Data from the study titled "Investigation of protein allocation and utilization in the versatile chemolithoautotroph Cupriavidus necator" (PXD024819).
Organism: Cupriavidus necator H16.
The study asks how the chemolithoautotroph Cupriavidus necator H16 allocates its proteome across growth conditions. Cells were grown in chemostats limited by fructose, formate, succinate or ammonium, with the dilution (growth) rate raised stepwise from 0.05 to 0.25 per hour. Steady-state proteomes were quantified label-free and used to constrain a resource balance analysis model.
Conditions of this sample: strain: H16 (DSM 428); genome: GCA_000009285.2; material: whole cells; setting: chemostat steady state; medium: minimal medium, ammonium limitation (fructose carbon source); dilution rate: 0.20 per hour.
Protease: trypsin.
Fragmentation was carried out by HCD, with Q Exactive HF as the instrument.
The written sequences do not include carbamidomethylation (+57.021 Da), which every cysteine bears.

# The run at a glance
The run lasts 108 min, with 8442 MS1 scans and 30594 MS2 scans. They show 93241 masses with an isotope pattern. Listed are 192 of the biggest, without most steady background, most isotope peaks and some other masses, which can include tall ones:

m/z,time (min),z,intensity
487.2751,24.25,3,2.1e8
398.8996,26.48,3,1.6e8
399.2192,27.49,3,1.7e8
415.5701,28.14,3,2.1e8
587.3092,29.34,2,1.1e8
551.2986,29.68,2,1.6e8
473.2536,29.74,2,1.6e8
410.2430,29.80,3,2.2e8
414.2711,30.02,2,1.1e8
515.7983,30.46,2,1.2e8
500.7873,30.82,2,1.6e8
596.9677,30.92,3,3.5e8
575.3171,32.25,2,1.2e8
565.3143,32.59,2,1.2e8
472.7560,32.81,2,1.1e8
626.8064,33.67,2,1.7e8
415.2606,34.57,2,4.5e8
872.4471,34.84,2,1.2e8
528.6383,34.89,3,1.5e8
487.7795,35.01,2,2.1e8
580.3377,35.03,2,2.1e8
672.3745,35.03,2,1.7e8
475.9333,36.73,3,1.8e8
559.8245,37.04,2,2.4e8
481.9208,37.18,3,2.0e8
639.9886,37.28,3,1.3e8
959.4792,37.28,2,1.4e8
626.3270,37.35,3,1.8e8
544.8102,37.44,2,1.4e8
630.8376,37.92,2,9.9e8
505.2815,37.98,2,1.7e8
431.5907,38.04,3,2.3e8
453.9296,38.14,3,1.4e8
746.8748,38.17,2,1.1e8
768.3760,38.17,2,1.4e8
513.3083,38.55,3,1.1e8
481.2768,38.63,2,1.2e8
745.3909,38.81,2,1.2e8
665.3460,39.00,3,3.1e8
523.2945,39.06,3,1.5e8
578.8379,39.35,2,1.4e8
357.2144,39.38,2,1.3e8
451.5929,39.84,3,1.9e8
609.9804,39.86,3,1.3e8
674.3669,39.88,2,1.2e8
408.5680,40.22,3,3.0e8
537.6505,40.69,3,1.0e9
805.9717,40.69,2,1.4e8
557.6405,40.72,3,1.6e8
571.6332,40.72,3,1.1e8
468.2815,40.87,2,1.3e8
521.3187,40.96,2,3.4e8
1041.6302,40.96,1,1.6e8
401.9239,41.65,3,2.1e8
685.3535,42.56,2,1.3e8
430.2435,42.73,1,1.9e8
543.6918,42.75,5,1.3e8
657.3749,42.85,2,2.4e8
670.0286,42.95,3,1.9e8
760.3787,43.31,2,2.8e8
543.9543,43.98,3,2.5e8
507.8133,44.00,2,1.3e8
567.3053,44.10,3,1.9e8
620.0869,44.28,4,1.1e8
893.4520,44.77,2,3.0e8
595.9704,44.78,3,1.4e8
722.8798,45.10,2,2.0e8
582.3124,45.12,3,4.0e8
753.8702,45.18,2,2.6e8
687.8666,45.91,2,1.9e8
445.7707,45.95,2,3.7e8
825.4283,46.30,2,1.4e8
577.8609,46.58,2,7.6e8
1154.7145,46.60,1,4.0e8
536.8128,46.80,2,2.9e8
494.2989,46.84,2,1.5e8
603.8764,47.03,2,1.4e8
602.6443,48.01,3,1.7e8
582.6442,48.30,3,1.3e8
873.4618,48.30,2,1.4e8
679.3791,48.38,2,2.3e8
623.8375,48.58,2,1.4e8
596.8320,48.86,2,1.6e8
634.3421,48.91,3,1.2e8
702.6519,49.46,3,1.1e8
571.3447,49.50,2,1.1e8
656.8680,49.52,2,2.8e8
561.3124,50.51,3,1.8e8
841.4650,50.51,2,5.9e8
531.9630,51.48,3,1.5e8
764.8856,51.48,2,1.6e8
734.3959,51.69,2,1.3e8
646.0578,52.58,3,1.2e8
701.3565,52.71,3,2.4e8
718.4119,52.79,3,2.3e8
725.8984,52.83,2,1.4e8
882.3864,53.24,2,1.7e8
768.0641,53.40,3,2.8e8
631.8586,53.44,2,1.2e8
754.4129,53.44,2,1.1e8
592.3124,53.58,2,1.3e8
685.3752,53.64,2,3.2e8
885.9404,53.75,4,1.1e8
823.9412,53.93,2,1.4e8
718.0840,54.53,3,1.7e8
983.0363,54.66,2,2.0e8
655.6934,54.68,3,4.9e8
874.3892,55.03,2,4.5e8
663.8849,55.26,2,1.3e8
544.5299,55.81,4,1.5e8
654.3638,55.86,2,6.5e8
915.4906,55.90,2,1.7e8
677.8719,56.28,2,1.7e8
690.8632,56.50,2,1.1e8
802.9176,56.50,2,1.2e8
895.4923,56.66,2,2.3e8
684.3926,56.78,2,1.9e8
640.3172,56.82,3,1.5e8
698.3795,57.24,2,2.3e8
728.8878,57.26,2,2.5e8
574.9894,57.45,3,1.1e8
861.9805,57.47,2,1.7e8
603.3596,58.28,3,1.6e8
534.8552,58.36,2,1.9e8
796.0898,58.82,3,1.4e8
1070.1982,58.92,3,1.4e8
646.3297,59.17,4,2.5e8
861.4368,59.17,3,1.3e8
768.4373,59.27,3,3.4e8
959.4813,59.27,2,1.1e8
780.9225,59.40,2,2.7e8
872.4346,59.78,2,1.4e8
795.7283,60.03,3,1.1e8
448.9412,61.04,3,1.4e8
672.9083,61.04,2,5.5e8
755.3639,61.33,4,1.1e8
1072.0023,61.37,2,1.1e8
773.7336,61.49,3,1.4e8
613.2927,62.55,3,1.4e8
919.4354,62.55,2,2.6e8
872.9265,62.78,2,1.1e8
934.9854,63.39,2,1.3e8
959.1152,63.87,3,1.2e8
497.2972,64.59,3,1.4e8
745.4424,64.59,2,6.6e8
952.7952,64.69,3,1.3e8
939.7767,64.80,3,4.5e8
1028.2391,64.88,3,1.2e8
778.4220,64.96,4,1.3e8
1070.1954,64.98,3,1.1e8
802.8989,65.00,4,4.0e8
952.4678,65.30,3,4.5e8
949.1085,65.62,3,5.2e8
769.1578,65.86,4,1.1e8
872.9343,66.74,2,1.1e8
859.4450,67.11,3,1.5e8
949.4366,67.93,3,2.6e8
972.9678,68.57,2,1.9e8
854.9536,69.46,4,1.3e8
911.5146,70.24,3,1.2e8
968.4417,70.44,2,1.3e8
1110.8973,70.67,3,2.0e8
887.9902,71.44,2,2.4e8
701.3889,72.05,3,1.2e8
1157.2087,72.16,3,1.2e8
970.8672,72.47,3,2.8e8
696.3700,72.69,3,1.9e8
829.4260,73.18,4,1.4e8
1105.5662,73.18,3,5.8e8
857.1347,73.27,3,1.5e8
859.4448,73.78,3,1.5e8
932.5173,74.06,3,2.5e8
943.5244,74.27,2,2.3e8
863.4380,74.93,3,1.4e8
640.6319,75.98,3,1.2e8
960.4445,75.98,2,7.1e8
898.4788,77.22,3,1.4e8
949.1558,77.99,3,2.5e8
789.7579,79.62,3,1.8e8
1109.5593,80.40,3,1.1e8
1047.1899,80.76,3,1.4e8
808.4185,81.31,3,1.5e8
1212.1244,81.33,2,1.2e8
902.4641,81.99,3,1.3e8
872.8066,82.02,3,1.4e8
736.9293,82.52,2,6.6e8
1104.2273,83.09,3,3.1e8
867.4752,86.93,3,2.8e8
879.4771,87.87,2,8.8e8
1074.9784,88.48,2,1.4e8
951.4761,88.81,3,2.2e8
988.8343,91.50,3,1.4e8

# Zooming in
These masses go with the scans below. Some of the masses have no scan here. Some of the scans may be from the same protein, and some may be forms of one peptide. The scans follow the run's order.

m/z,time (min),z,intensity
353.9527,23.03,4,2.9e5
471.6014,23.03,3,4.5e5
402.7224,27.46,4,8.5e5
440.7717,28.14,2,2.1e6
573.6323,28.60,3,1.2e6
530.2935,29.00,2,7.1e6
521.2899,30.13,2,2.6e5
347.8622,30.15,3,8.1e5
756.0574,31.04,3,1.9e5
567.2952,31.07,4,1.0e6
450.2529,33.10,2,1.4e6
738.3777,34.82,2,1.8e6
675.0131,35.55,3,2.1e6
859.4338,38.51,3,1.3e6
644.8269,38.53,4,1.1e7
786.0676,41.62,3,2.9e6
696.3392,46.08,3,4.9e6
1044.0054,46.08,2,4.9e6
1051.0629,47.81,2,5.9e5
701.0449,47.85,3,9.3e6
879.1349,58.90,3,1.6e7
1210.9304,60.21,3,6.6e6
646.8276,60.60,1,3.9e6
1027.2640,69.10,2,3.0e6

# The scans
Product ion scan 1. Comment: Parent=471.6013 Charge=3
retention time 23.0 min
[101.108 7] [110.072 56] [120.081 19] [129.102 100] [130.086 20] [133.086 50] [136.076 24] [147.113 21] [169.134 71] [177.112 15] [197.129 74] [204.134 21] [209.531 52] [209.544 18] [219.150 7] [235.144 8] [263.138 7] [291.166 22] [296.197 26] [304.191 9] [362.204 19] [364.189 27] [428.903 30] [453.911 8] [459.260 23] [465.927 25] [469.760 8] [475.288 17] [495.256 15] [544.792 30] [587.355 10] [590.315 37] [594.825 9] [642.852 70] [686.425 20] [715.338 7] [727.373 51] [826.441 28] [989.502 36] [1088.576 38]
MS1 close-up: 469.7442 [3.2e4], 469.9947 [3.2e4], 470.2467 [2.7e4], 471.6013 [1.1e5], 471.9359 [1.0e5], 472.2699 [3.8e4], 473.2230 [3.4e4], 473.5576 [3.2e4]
Fragment ions:
y1 147.113
y2 204.134
y3 291.166
y4 362.204
y5 475.288
y6 590.315
y7 727.373
y7²⁺ 364.189
y8 826.441
y9 989.502
y9²⁺ 495.256
y10 1088.576
y10²⁺ 544.792
y12²⁺ 642.852
y12³⁺ 428.903
b5 587.355
b6 686.425
b8²⁺ 469.760
y1-H2O 129.102
y1-NH3 130.086
a1 101.108
prec-NH3³⁺ 465.927
int(PV-CO) 169.134
int(PV) 197.129
int(VY-CO) 235.144
int(VY) 263.138
int(PVV) 296.197
int(PVVY) 459.260
imm(H) 110.072
imm(Y) 136.076
Best match: KPVVYVHDLASGK - 0.99
Protein: Tol-Pal system protein TolB (tolB, Q0K7W5)

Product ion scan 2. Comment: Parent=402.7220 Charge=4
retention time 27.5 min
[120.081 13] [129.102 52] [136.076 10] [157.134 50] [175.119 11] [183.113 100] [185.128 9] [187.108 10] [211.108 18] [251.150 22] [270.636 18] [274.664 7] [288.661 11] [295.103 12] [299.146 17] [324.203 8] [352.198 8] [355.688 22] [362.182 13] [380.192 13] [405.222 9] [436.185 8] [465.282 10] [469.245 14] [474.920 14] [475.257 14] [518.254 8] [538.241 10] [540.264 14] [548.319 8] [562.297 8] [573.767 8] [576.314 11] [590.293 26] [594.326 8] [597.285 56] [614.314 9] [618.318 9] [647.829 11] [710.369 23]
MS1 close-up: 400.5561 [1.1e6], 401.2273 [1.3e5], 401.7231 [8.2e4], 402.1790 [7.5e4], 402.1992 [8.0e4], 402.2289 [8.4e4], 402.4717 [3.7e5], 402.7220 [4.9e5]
Fragment ions:
y1 175.119
y4 540.264
y4²⁺ 270.636
y5 597.285
y5²⁺ 299.146
y6 710.369
y6²⁺ 355.688
y7²⁺ 405.222
y11²⁺ 647.829
y12³⁺ 474.920
b2 185.128
y9-NH3²⁺ 518.254
b11-NH3²⁺ 594.326
a2 157.134
y12³⁺ isotope 475.257
Best match: AIKLEQDVLGHNNR via the M+1 peak - 0.99
Protein: Hydrogenase maturation factor HypB (hypB, P31902)

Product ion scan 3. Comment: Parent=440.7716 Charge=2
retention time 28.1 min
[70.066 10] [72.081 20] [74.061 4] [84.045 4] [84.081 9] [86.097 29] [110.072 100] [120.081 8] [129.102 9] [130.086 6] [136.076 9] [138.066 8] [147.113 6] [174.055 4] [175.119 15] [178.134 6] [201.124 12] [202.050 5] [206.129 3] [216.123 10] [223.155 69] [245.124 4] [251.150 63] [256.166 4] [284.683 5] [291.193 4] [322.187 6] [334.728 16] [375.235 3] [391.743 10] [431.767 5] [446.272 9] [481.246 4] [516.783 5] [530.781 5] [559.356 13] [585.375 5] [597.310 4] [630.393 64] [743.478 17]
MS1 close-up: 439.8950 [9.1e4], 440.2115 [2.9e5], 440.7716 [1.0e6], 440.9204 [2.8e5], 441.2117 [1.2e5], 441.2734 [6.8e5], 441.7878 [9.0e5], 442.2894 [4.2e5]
Fragment ions:
y1 175.119
y3 375.235
y4 446.272
y5 559.356
y6 630.393
y7 743.478
b2 251.150
b3 322.187
y2-NH3 245.124
a2 223.155
prec-H2O²⁺ 431.767
int(LS) 201.124
int(ALA) 256.166
imm(L/I) 86.097
imm(H) 110.072
Best match: HLALALSR - 0.99
Protein: Tol-Pal system protein TolB (tolB, Q0K7W5)

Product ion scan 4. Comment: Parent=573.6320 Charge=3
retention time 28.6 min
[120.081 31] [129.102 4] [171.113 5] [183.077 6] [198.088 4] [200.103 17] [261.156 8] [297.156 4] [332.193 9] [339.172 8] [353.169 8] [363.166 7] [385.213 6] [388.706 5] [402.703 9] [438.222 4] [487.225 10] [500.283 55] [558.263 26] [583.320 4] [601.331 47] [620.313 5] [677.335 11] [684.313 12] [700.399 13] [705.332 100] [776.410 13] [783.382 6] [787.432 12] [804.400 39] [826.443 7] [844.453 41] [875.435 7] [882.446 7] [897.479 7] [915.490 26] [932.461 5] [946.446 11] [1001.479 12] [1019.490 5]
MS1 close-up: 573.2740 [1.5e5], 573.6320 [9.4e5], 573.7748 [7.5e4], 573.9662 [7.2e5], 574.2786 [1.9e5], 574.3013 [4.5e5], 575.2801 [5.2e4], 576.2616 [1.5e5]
Fragment ions:
y3 261.156
y4 332.193
y6 500.283
y7 601.331
y8 700.399
y9 787.432
y10 844.453
y11 915.490
b5 487.225
b6 558.263
b7 705.332
b7²⁺ 353.169
b8 804.400
b8²⁺ 402.703
b9 875.435
b9²⁺ 438.222
b10 932.461
b11 1019.490
y1-H2O 129.102
y7-H2O 583.320
y9-H2O²⁺ 385.213
y10-H2O 826.443
y11-H2O 897.479
b11-H2O 1001.479
a7 677.335
a8 776.410
int(VA) 171.113
int(AAG) 200.103
int(PAAG) 297.156
imm(F) 120.081
Best match: SRGADAFVAGSVTPAAGGK - 0.99
Protein: Tol-Pal system protein TolB (tolB, Q0K7W5)

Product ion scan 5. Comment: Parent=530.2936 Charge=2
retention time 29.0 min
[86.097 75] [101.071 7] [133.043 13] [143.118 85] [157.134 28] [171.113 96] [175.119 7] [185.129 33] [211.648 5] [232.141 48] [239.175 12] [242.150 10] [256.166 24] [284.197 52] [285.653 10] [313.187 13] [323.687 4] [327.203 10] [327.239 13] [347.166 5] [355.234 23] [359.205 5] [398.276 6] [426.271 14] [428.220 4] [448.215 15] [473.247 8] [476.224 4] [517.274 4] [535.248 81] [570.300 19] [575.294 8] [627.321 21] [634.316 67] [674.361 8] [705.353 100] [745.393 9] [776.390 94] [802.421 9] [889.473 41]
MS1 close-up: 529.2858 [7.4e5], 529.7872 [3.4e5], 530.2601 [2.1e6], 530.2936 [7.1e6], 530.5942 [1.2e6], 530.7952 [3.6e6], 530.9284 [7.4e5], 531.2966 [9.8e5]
Fragment ions:
y1 175.119
y2 232.141
y3 347.166
y4 448.215
y5 535.248
y6 634.316
y7 705.353
y8 776.390
y9 889.473
b2 171.113
b3 284.197
b4 355.234
b5 426.271
a2 143.118
a4 327.239
a5 398.276
int(LA-CO) 157.134
int(LA) 185.129
int(AAV) 242.150
int(LAA) 256.166
imm(L/I) 86.097
Best match: AVLAAVSTDGR - 0.99
Protein: Tol-Pal system protein TolB (tolB, Q0K7W5)
Likely interfering peptide: DGFRVVAGCGPNSPR, 3+, precursor 530.26. Ions: y3 359.205, y4 473.247, b4 476.224, y5 570.300, b5 575.294, y6 627.321, b6 674.361, b8 802.421

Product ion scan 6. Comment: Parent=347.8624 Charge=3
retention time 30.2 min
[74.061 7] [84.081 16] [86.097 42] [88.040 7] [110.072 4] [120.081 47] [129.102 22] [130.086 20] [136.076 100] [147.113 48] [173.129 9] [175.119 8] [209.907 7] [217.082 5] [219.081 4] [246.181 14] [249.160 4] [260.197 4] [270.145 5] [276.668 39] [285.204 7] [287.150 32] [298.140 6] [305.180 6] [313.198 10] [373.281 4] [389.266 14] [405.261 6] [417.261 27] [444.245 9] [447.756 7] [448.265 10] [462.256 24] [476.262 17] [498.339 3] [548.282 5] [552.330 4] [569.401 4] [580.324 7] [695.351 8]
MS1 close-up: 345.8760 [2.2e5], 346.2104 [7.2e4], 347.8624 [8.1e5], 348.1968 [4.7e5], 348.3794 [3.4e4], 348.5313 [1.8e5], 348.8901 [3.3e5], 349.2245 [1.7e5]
Fragment ions:
y1 147.113
y1²⁺ 74.061
y2 246.181
y4 462.256
y7²⁺ 447.756
b3 417.261
b4 580.324
b5 695.351
y1-H2O 129.102
y1-NH3 130.086
y4-H2O 444.245
b2-NH3 287.150
a3 389.266
a4 552.330
int(DT) 217.082
int(RLYD) 548.282
imm(K-NH3) 84.081
imm(L/I) 86.097
imm(D) 88.040
imm(F) 120.081
imm(Y) 136.076
Best match: FRLYDTVK - 0.99
Protein: Tol-Pal system protein TolB (tolB, Q0K7W5)

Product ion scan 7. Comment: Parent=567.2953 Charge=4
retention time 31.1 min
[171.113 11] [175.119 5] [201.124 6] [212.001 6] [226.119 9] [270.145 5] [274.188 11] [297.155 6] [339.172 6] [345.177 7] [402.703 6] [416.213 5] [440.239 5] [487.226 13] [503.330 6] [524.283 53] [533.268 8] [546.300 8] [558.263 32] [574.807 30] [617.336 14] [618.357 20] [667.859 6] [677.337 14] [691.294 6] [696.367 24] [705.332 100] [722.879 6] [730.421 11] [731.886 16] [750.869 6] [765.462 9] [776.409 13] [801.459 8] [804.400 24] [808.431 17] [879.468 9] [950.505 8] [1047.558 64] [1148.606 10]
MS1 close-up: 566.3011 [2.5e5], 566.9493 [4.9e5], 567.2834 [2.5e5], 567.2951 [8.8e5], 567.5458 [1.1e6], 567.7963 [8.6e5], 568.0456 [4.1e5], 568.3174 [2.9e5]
Relative to scan 4, this peptide measures about 547.28 Da heavier. Recurring here: scan 4's b5, b6, b7, b8 and b8²⁺. Moved by the same mass: that scan's y3 to 808.431 (y7 here), y4 to 879.468 (y8 here), y6 to 1047.558 (y10 here), y7 to 1148.606 (y11 here).
Fragment ions:
y1 175.119
y2 274.188
y7 808.431
y8 879.468
y8²⁺ 440.239
y9 950.505
y10 1047.558
y10²⁺ 524.283
y11 1148.606
y11²⁺ 574.807
y13²⁺ 667.859
y14²⁺ 696.367
y15²⁺ 731.886
b5 487.226
b6 558.263
b7 705.332
b8 804.400
b8²⁺ 402.703
y15-H2O²⁺ 722.879
a7 677.337
a8 776.409
int(VA) 171.113
int(VT) 201.124
int(PAAG) 297.155
int(GSVT) 345.177
Best match: SRGADAFVAGSVTPAAGGKYEVR - 0.99
Protein: Tol-Pal system protein TolB (tolB, Q0K7W5)
Likely interfering peptide: TPAEYEYNIDVTRK, 3+, precursor 566.95. Ions: b3 270.145, y4 503.330, y5 618.357, b6 691.294

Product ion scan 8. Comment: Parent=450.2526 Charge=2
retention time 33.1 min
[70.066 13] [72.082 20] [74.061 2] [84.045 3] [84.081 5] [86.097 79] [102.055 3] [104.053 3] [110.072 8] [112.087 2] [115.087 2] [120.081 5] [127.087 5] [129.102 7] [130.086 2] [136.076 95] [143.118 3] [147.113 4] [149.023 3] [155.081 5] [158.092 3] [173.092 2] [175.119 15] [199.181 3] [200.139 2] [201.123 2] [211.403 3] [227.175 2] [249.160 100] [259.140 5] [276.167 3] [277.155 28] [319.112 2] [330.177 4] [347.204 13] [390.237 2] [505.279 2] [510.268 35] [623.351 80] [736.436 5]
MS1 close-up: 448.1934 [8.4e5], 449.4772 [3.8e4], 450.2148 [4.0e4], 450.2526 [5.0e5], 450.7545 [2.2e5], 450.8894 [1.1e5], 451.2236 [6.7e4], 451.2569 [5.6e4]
Fragment ions:
y1 175.119
y2 276.167
y3 347.204
y4 510.268
y5 623.351
y6 736.436
b2 277.155
b3 390.237
y1-NH3 158.092
y3-NH3 330.177
a2 249.160
int(AT-H2O) 155.081
int(AT) 173.092
int(IL-CO) 199.181
int(IL) 227.175
imm(T) 74.061
imm(L/I) 86.097
imm(R-NH3) 112.087
imm(Y) 136.076
Best match: YILYATR - 0.99
Protein: Tol-Pal system protein TolB (tolB, Q0K7W5)

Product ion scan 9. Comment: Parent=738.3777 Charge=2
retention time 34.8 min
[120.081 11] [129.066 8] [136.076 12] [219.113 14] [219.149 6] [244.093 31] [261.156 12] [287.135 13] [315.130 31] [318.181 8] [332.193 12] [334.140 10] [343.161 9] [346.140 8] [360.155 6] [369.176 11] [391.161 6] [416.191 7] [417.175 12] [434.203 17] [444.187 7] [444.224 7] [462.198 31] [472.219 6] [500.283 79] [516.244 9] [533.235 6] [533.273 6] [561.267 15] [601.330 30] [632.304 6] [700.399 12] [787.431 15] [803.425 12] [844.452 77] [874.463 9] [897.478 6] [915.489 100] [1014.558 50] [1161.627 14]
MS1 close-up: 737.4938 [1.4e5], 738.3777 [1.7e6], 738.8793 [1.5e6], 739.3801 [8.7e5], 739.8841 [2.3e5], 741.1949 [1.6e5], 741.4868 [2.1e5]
Compared with scan 4, the neutral mass is about 243.13 Da lighter. Shared peaks include scan 4's y3, y4, y6, y7, y8, y9, y10 and y11. Moved by the same mass: scan 4's b5 to 244.093 (b3 here), b6 to 315.130 (b4 here), b7 to 462.198 (b5 here), b8 to 561.267 (b6 here), b9 to 632.304 (b7 here).
Fragment ions:
y3 261.156
y4 332.193
y6 500.283
y7 601.330
y8 700.399
y9 787.431
y10 844.452
y11 915.489
y12 1014.558
y13 1161.627
b2 129.066
b3 244.093
b4 315.130
b5 462.198
b6 561.267
b7 632.304
y11-H2O 897.478
b5-H2O 444.187
a4 287.135
a5 434.203
a6 533.273
int(AF) 219.113
int(AFV) 318.181
int(DAF) 334.140
imm(F) 120.081
Best match: GADAFVAGSVTPAAGGK - 0.99
Protein: Tol-Pal system protein TolB (tolB, Q0K7W5)

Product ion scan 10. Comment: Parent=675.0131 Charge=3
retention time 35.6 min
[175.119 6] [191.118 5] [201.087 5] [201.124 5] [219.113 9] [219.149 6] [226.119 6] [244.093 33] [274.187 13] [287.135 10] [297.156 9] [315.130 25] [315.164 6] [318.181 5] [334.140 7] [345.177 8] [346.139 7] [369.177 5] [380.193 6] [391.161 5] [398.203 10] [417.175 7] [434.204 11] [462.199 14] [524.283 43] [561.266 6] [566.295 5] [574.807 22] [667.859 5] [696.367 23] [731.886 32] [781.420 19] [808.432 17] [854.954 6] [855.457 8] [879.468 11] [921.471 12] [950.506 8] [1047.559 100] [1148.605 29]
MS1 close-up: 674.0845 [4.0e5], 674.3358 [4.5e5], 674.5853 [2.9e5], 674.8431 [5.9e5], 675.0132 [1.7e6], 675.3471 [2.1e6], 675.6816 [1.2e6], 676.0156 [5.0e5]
Compared with scan 7, this peptide measures about 243.13 Da lighter. The peaks in common include that scan's y9, y10, y10²⁺, y11, y11²⁺, y13²⁺, y14²⁺ and y15²⁺. Moved by the same mass: that scan's b5 to 244.093 (b3 here), b6 to 315.130 (b4 here), b7 to 462.199 (b5 here), b8 to 561.266 (b6 here).
Fragment ions:
y1 175.119
y2 274.187
y4 566.295
y7 808.432
y8 879.468
y9 950.506
y10 1047.559
y10²⁺ 524.283
y11 1148.605
y11²⁺ 574.807
y13²⁺ 667.859
y14²⁺ 696.367
y15²⁺ 731.886
y16²⁺ 781.420
y17²⁺ 854.954
b3 244.093
b4 315.130
b5 462.199
b6 561.266
a4 287.135
a5 434.204
int(AF-CO) 191.118
int(VT) 201.124
int(AF) 219.113
int(PAAG) 297.156
int(VAGS) 315.164
int(AFV) 318.181
int(DAF) 334.140
int(GSVT) 345.177
y17²⁺ isotope 855.457
Best match: GADAFVAGSVTPAAGGKYEVR - 0.99
Protein: Tol-Pal system protein TolB (tolB, Q0K7W5)

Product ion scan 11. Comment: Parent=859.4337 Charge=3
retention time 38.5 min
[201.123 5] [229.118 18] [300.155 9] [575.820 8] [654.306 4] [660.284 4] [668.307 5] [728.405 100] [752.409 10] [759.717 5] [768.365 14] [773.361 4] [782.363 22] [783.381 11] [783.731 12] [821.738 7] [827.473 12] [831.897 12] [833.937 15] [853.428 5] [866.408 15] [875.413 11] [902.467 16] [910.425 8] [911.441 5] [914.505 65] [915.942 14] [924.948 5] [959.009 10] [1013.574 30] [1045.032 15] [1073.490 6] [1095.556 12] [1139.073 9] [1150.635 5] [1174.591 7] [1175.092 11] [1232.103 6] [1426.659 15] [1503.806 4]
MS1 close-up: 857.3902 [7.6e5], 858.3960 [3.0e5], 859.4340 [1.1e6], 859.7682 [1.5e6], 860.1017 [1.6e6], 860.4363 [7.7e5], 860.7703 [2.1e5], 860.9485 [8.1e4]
Fragment ions:
y7 728.405
y8 827.473
y9 914.505
y10 1013.574
y11 1150.635
y11²⁺ 575.820
y16 1503.806
y16²⁺ 752.409
y17²⁺ 833.937
y18²⁺ 902.467
y19²⁺ 959.009
y21²⁺ 1045.032
y22²⁺ 1095.556
y23²⁺ 1139.073
y23³⁺ 759.717
y24²⁺ 1174.591
y25²⁺ 1232.103
y25³⁺ 821.738
b2 229.118
b3 300.155
b7 660.284
b8 773.361
b9 910.425
b10 1073.490
b15 1426.659
b16²⁺ 782.363
b17²⁺ 831.897
b18²⁺ 875.413
b19²⁺ 924.948
b18-H2O²⁺ 866.408
b19-H2O²⁺ 915.942
a2 201.123
prec-H2O³⁺ 853.428
y24²⁺ isotope 1175.092
Best match: IDASTGDLHYGAGPAHVSVPGLSQAR - 0.99
Protein: Hydrogenase maturation factor HypB (hypB, P31902)

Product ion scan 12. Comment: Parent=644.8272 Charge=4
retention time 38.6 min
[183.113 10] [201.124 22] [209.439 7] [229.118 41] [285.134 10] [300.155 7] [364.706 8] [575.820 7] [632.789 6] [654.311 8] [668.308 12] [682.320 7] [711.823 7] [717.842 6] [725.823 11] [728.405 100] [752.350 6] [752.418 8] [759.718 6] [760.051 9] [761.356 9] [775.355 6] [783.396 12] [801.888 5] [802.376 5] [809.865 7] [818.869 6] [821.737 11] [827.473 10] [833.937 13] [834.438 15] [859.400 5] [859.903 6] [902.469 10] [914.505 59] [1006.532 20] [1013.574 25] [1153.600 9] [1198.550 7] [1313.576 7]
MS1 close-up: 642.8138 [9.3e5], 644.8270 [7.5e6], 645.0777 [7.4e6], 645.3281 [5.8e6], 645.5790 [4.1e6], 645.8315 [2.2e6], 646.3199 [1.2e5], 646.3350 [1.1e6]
The same neutral mass as scan 11, in a different charge state and at about the same time. Recurring here: that scan's y8, y9, y10, y11²⁺, y17²⁺, y18²⁺, y23³⁺ and y25³⁺.
Fragment ions:
y7 728.405
y7²⁺ 364.706
y8 827.473
y9 914.505
y10 1013.574
y11²⁺ 575.820
y17²⁺ 833.937
y18²⁺ 902.469
y23³⁺ 759.718
y24³⁺ 783.396
y25³⁺ 821.737
b2 229.118
b3 300.155
a2 201.124
y23³⁺ isotope 760.051
y17²⁺ isotope 834.438
Best match: IDASTGDLHYGAGPAHVSVPGLSQAR - 0.90
Protein: Hydrogenase maturation factor HypB (hypB, P31902)

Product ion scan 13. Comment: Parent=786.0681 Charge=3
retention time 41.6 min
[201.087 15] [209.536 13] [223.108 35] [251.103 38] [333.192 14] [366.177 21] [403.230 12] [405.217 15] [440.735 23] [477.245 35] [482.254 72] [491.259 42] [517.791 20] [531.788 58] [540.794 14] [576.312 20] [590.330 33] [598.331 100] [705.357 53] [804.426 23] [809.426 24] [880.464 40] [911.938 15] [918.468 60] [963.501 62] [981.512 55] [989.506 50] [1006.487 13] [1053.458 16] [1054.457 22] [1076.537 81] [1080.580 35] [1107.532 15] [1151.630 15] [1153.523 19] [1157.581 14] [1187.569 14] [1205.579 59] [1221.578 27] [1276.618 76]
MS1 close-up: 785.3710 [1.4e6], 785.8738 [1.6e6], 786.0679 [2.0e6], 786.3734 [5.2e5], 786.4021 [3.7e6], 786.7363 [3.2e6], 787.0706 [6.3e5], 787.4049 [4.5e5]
Fragment ions:
y2 333.192
y4 477.245
y5 590.330
y6 705.357
y7 804.426
y8 918.468
y9 989.506
y10 1076.537
y11 1205.579
y12 1276.618
b5 598.331
b8 809.426
b8²⁺ 405.217
b9 880.464
b9²⁺ 440.735
b10 981.512
b10²⁺ 491.259
b11 1080.580
b11²⁺ 540.794
b12²⁺ 576.312
y11-H2O 1187.569
b10-H2O 963.501
b10-H2O²⁺ 482.254
b11-H2O²⁺ 531.788
int(AE) 201.087
Best match: LRNVDPGGATVAESANVDLGSWK - 0.99
Protein: Tol-Pal system protein TolB (tolB, Q0K7W5)

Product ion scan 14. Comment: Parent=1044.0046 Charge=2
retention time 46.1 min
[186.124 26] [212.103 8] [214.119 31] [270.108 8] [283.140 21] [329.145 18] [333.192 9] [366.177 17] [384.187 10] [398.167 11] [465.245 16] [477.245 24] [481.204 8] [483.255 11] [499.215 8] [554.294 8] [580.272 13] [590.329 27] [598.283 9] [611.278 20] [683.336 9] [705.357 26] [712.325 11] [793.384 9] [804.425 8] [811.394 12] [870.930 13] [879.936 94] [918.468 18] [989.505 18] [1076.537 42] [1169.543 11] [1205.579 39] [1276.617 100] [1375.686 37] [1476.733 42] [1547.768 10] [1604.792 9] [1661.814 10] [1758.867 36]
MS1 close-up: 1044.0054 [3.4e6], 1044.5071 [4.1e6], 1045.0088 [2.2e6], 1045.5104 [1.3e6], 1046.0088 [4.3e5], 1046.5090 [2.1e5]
Compared with scan 13, this peptide measures about 269.19 Da lighter. The peaks in common include scan 13's y5, y6, y7, y8, y9, y10, y11 and y12. Shifted by that mass: that scan's b5 to 329.145 (b3 here), b9 to 611.278 (b7 here), b10 to 712.325 (b8 here), b11 to 811.394 (b9 here).
Fragment ions:
y2 333.192
y4 477.245
y5 590.329
y6 705.357
y7 804.425
y8 918.468
y9 989.505
y10 1076.537
y11 1205.579
y12 1276.617
y13 1375.686
y14 1476.733
y15 1547.768
y16 1604.792
y17 1661.814
y18 1758.867
y18²⁺ 879.936
b2 214.119
b3 329.145
b7 611.278
b8 712.325
b9 811.394
b13 1169.543
y18-H2O²⁺ 870.930
b9-H2O 793.384
a2 186.124
int(PGG) 212.103
int(DPG) 270.108
int(PGGA) 283.140
int(PGGAT) 384.187
int(PGGATV) 483.255
Best match: NVDPGGATVAESANVDLGSWK - 0.99
Protein: Tol-Pal system protein TolB (tolB, Q0K7W5)

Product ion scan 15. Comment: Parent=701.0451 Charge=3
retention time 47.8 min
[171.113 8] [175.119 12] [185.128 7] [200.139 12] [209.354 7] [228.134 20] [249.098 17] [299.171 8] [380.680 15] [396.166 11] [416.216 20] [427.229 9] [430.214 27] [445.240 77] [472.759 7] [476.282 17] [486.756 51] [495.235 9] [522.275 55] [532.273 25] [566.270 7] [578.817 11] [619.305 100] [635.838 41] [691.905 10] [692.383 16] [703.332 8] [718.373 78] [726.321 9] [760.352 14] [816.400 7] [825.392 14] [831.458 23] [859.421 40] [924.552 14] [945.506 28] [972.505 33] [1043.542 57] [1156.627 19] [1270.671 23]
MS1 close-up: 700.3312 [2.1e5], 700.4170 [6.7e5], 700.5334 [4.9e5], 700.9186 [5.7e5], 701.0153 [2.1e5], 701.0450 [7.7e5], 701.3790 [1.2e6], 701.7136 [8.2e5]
Fragment ions:
y5 445.240
y6 532.273
y7 619.305
y8 718.373
y9 831.458
y10 945.506
b2 249.098
b3 396.166
b4 495.235
b5 566.270
b6 703.332
b7 760.352
b7²⁺ 380.680
b8 859.421
b8²⁺ 430.214
b9 972.505
b9²⁺ 486.756
b10 1043.542
b10²⁺ 522.275
b11 1156.627
b11²⁺ 578.817
b12 1270.671
b12²⁺ 635.838
b13²⁺ 692.383
y5-H2O 427.229
int(VA) 171.113
int(LA) 185.128
int(LN-CO) 200.139
int(LN) 228.134
int(ALN) 299.171
Best match: (pyro)-QHFVAHGVLALNLVSSPGSGK - 0.99
Protein: Hydrogenase maturation factor HypB (hypB, P31902)

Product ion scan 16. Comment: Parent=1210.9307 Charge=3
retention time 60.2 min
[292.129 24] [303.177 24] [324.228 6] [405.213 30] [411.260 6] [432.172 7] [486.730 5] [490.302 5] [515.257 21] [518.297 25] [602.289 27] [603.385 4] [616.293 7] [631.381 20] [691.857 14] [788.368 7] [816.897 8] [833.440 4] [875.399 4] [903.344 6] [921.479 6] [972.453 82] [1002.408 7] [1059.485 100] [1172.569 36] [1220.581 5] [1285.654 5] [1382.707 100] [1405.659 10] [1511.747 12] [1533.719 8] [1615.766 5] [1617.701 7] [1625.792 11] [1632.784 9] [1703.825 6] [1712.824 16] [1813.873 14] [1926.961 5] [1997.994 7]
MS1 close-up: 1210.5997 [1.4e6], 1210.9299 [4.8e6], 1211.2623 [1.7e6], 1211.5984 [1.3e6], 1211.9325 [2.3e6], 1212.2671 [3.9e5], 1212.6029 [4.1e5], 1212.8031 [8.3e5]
Fragment ions:
y3 303.177
y5 515.257
y6 602.289
y7 788.368
y8 875.399
y9 972.453
y9²⁺ 486.730
y10 1059.485
y11 1172.569
y12 1285.654
y13 1382.707
y13²⁺ 691.857
y14 1511.747
y15 1625.792
y16 1712.824
y17 1813.873
y18 1926.961
y19 1997.994
b2 292.129
b3 405.213
b4 518.297
b5 631.381
b7 833.440
b11 1220.581
b13 1405.659
b14 1533.719
b15 1632.784
b16 1703.825
b15-NH3 1615.766
a4 490.302
a5 603.385
int(PII) 324.228
int(PIIS) 411.260
int(TSNE) 432.172
Best match: YQLLISDSDGQNAQVALTSNEPIISPSWSPDGAR via the M+1 peak - 0.99
Protein: Tol-Pal system protein TolB (tolB, Q0K7W5)

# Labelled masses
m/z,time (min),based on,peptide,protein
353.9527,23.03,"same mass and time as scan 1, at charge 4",KPVVYVHDLASGK,tolB
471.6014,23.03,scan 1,KPVVYVHDLASGK,tolB
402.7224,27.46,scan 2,AIKLEQDVLGHNNR via the M+1 peak,hypB
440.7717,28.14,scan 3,HLALALSR,tolB
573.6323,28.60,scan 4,SRGADAFVAGSVTPAAGGK,tolB
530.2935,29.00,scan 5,AVLAAVSTDGR,tolB
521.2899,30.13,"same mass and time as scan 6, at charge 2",FRLYDTVK,tolB
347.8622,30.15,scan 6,FRLYDTVK,tolB
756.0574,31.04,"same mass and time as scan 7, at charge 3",SRGADAFVAGSVTPAAGGKYEVR,tolB
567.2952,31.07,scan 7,SRGADAFVAGSVTPAAGGKYEVR,tolB
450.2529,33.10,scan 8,YILYATR,tolB
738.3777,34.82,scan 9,GADAFVAGSVTPAAGGK,tolB
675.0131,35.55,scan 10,GADAFVAGSVTPAAGGKYEVR,tolB
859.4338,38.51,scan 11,IDASTGDLHYGAGPAHVSVPGLSQAR,hypB
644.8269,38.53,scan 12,IDASTGDLHYGAGPAHVSVPGLSQAR,hypB
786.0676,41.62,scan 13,LRNVDPGGATVAESANVDLGSWK,tolB
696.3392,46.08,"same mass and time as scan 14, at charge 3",NVDPGGATVAESANVDLGSWK,tolB
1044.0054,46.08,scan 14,NVDPGGATVAESANVDLGSWK,tolB
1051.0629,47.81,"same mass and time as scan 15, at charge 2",(pyro)-QHFVAHGVLALNLVSSPGSGK,hypB
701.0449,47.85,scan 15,(pyro)-QHFVAHGVLALNLVSSPGSGK,hypB
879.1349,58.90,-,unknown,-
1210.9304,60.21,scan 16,YQLLISDSDGQNAQVALTSNEPIISPSWSPDGAR via the M+1 peak,tolB
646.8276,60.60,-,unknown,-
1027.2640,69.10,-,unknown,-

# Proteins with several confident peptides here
- Scans 1, 3, 4, 5, 6, 7, 8, 9, 10, 13, 14 and 16: 12 peptides of Tol-Pal system protein TolB (tolB, Q0K7W5). These scans cover residues 99-152, 204-237, 247-259, 281-288, 414-420 and 425-435 of its 457 residues.
- Scans 2, 11, 12 and 15: 3 peptides of Hydrogenase maturation factor HypB (hypB, P31902). These scans cover residues 44-83 and 90-110 of its 361 residues.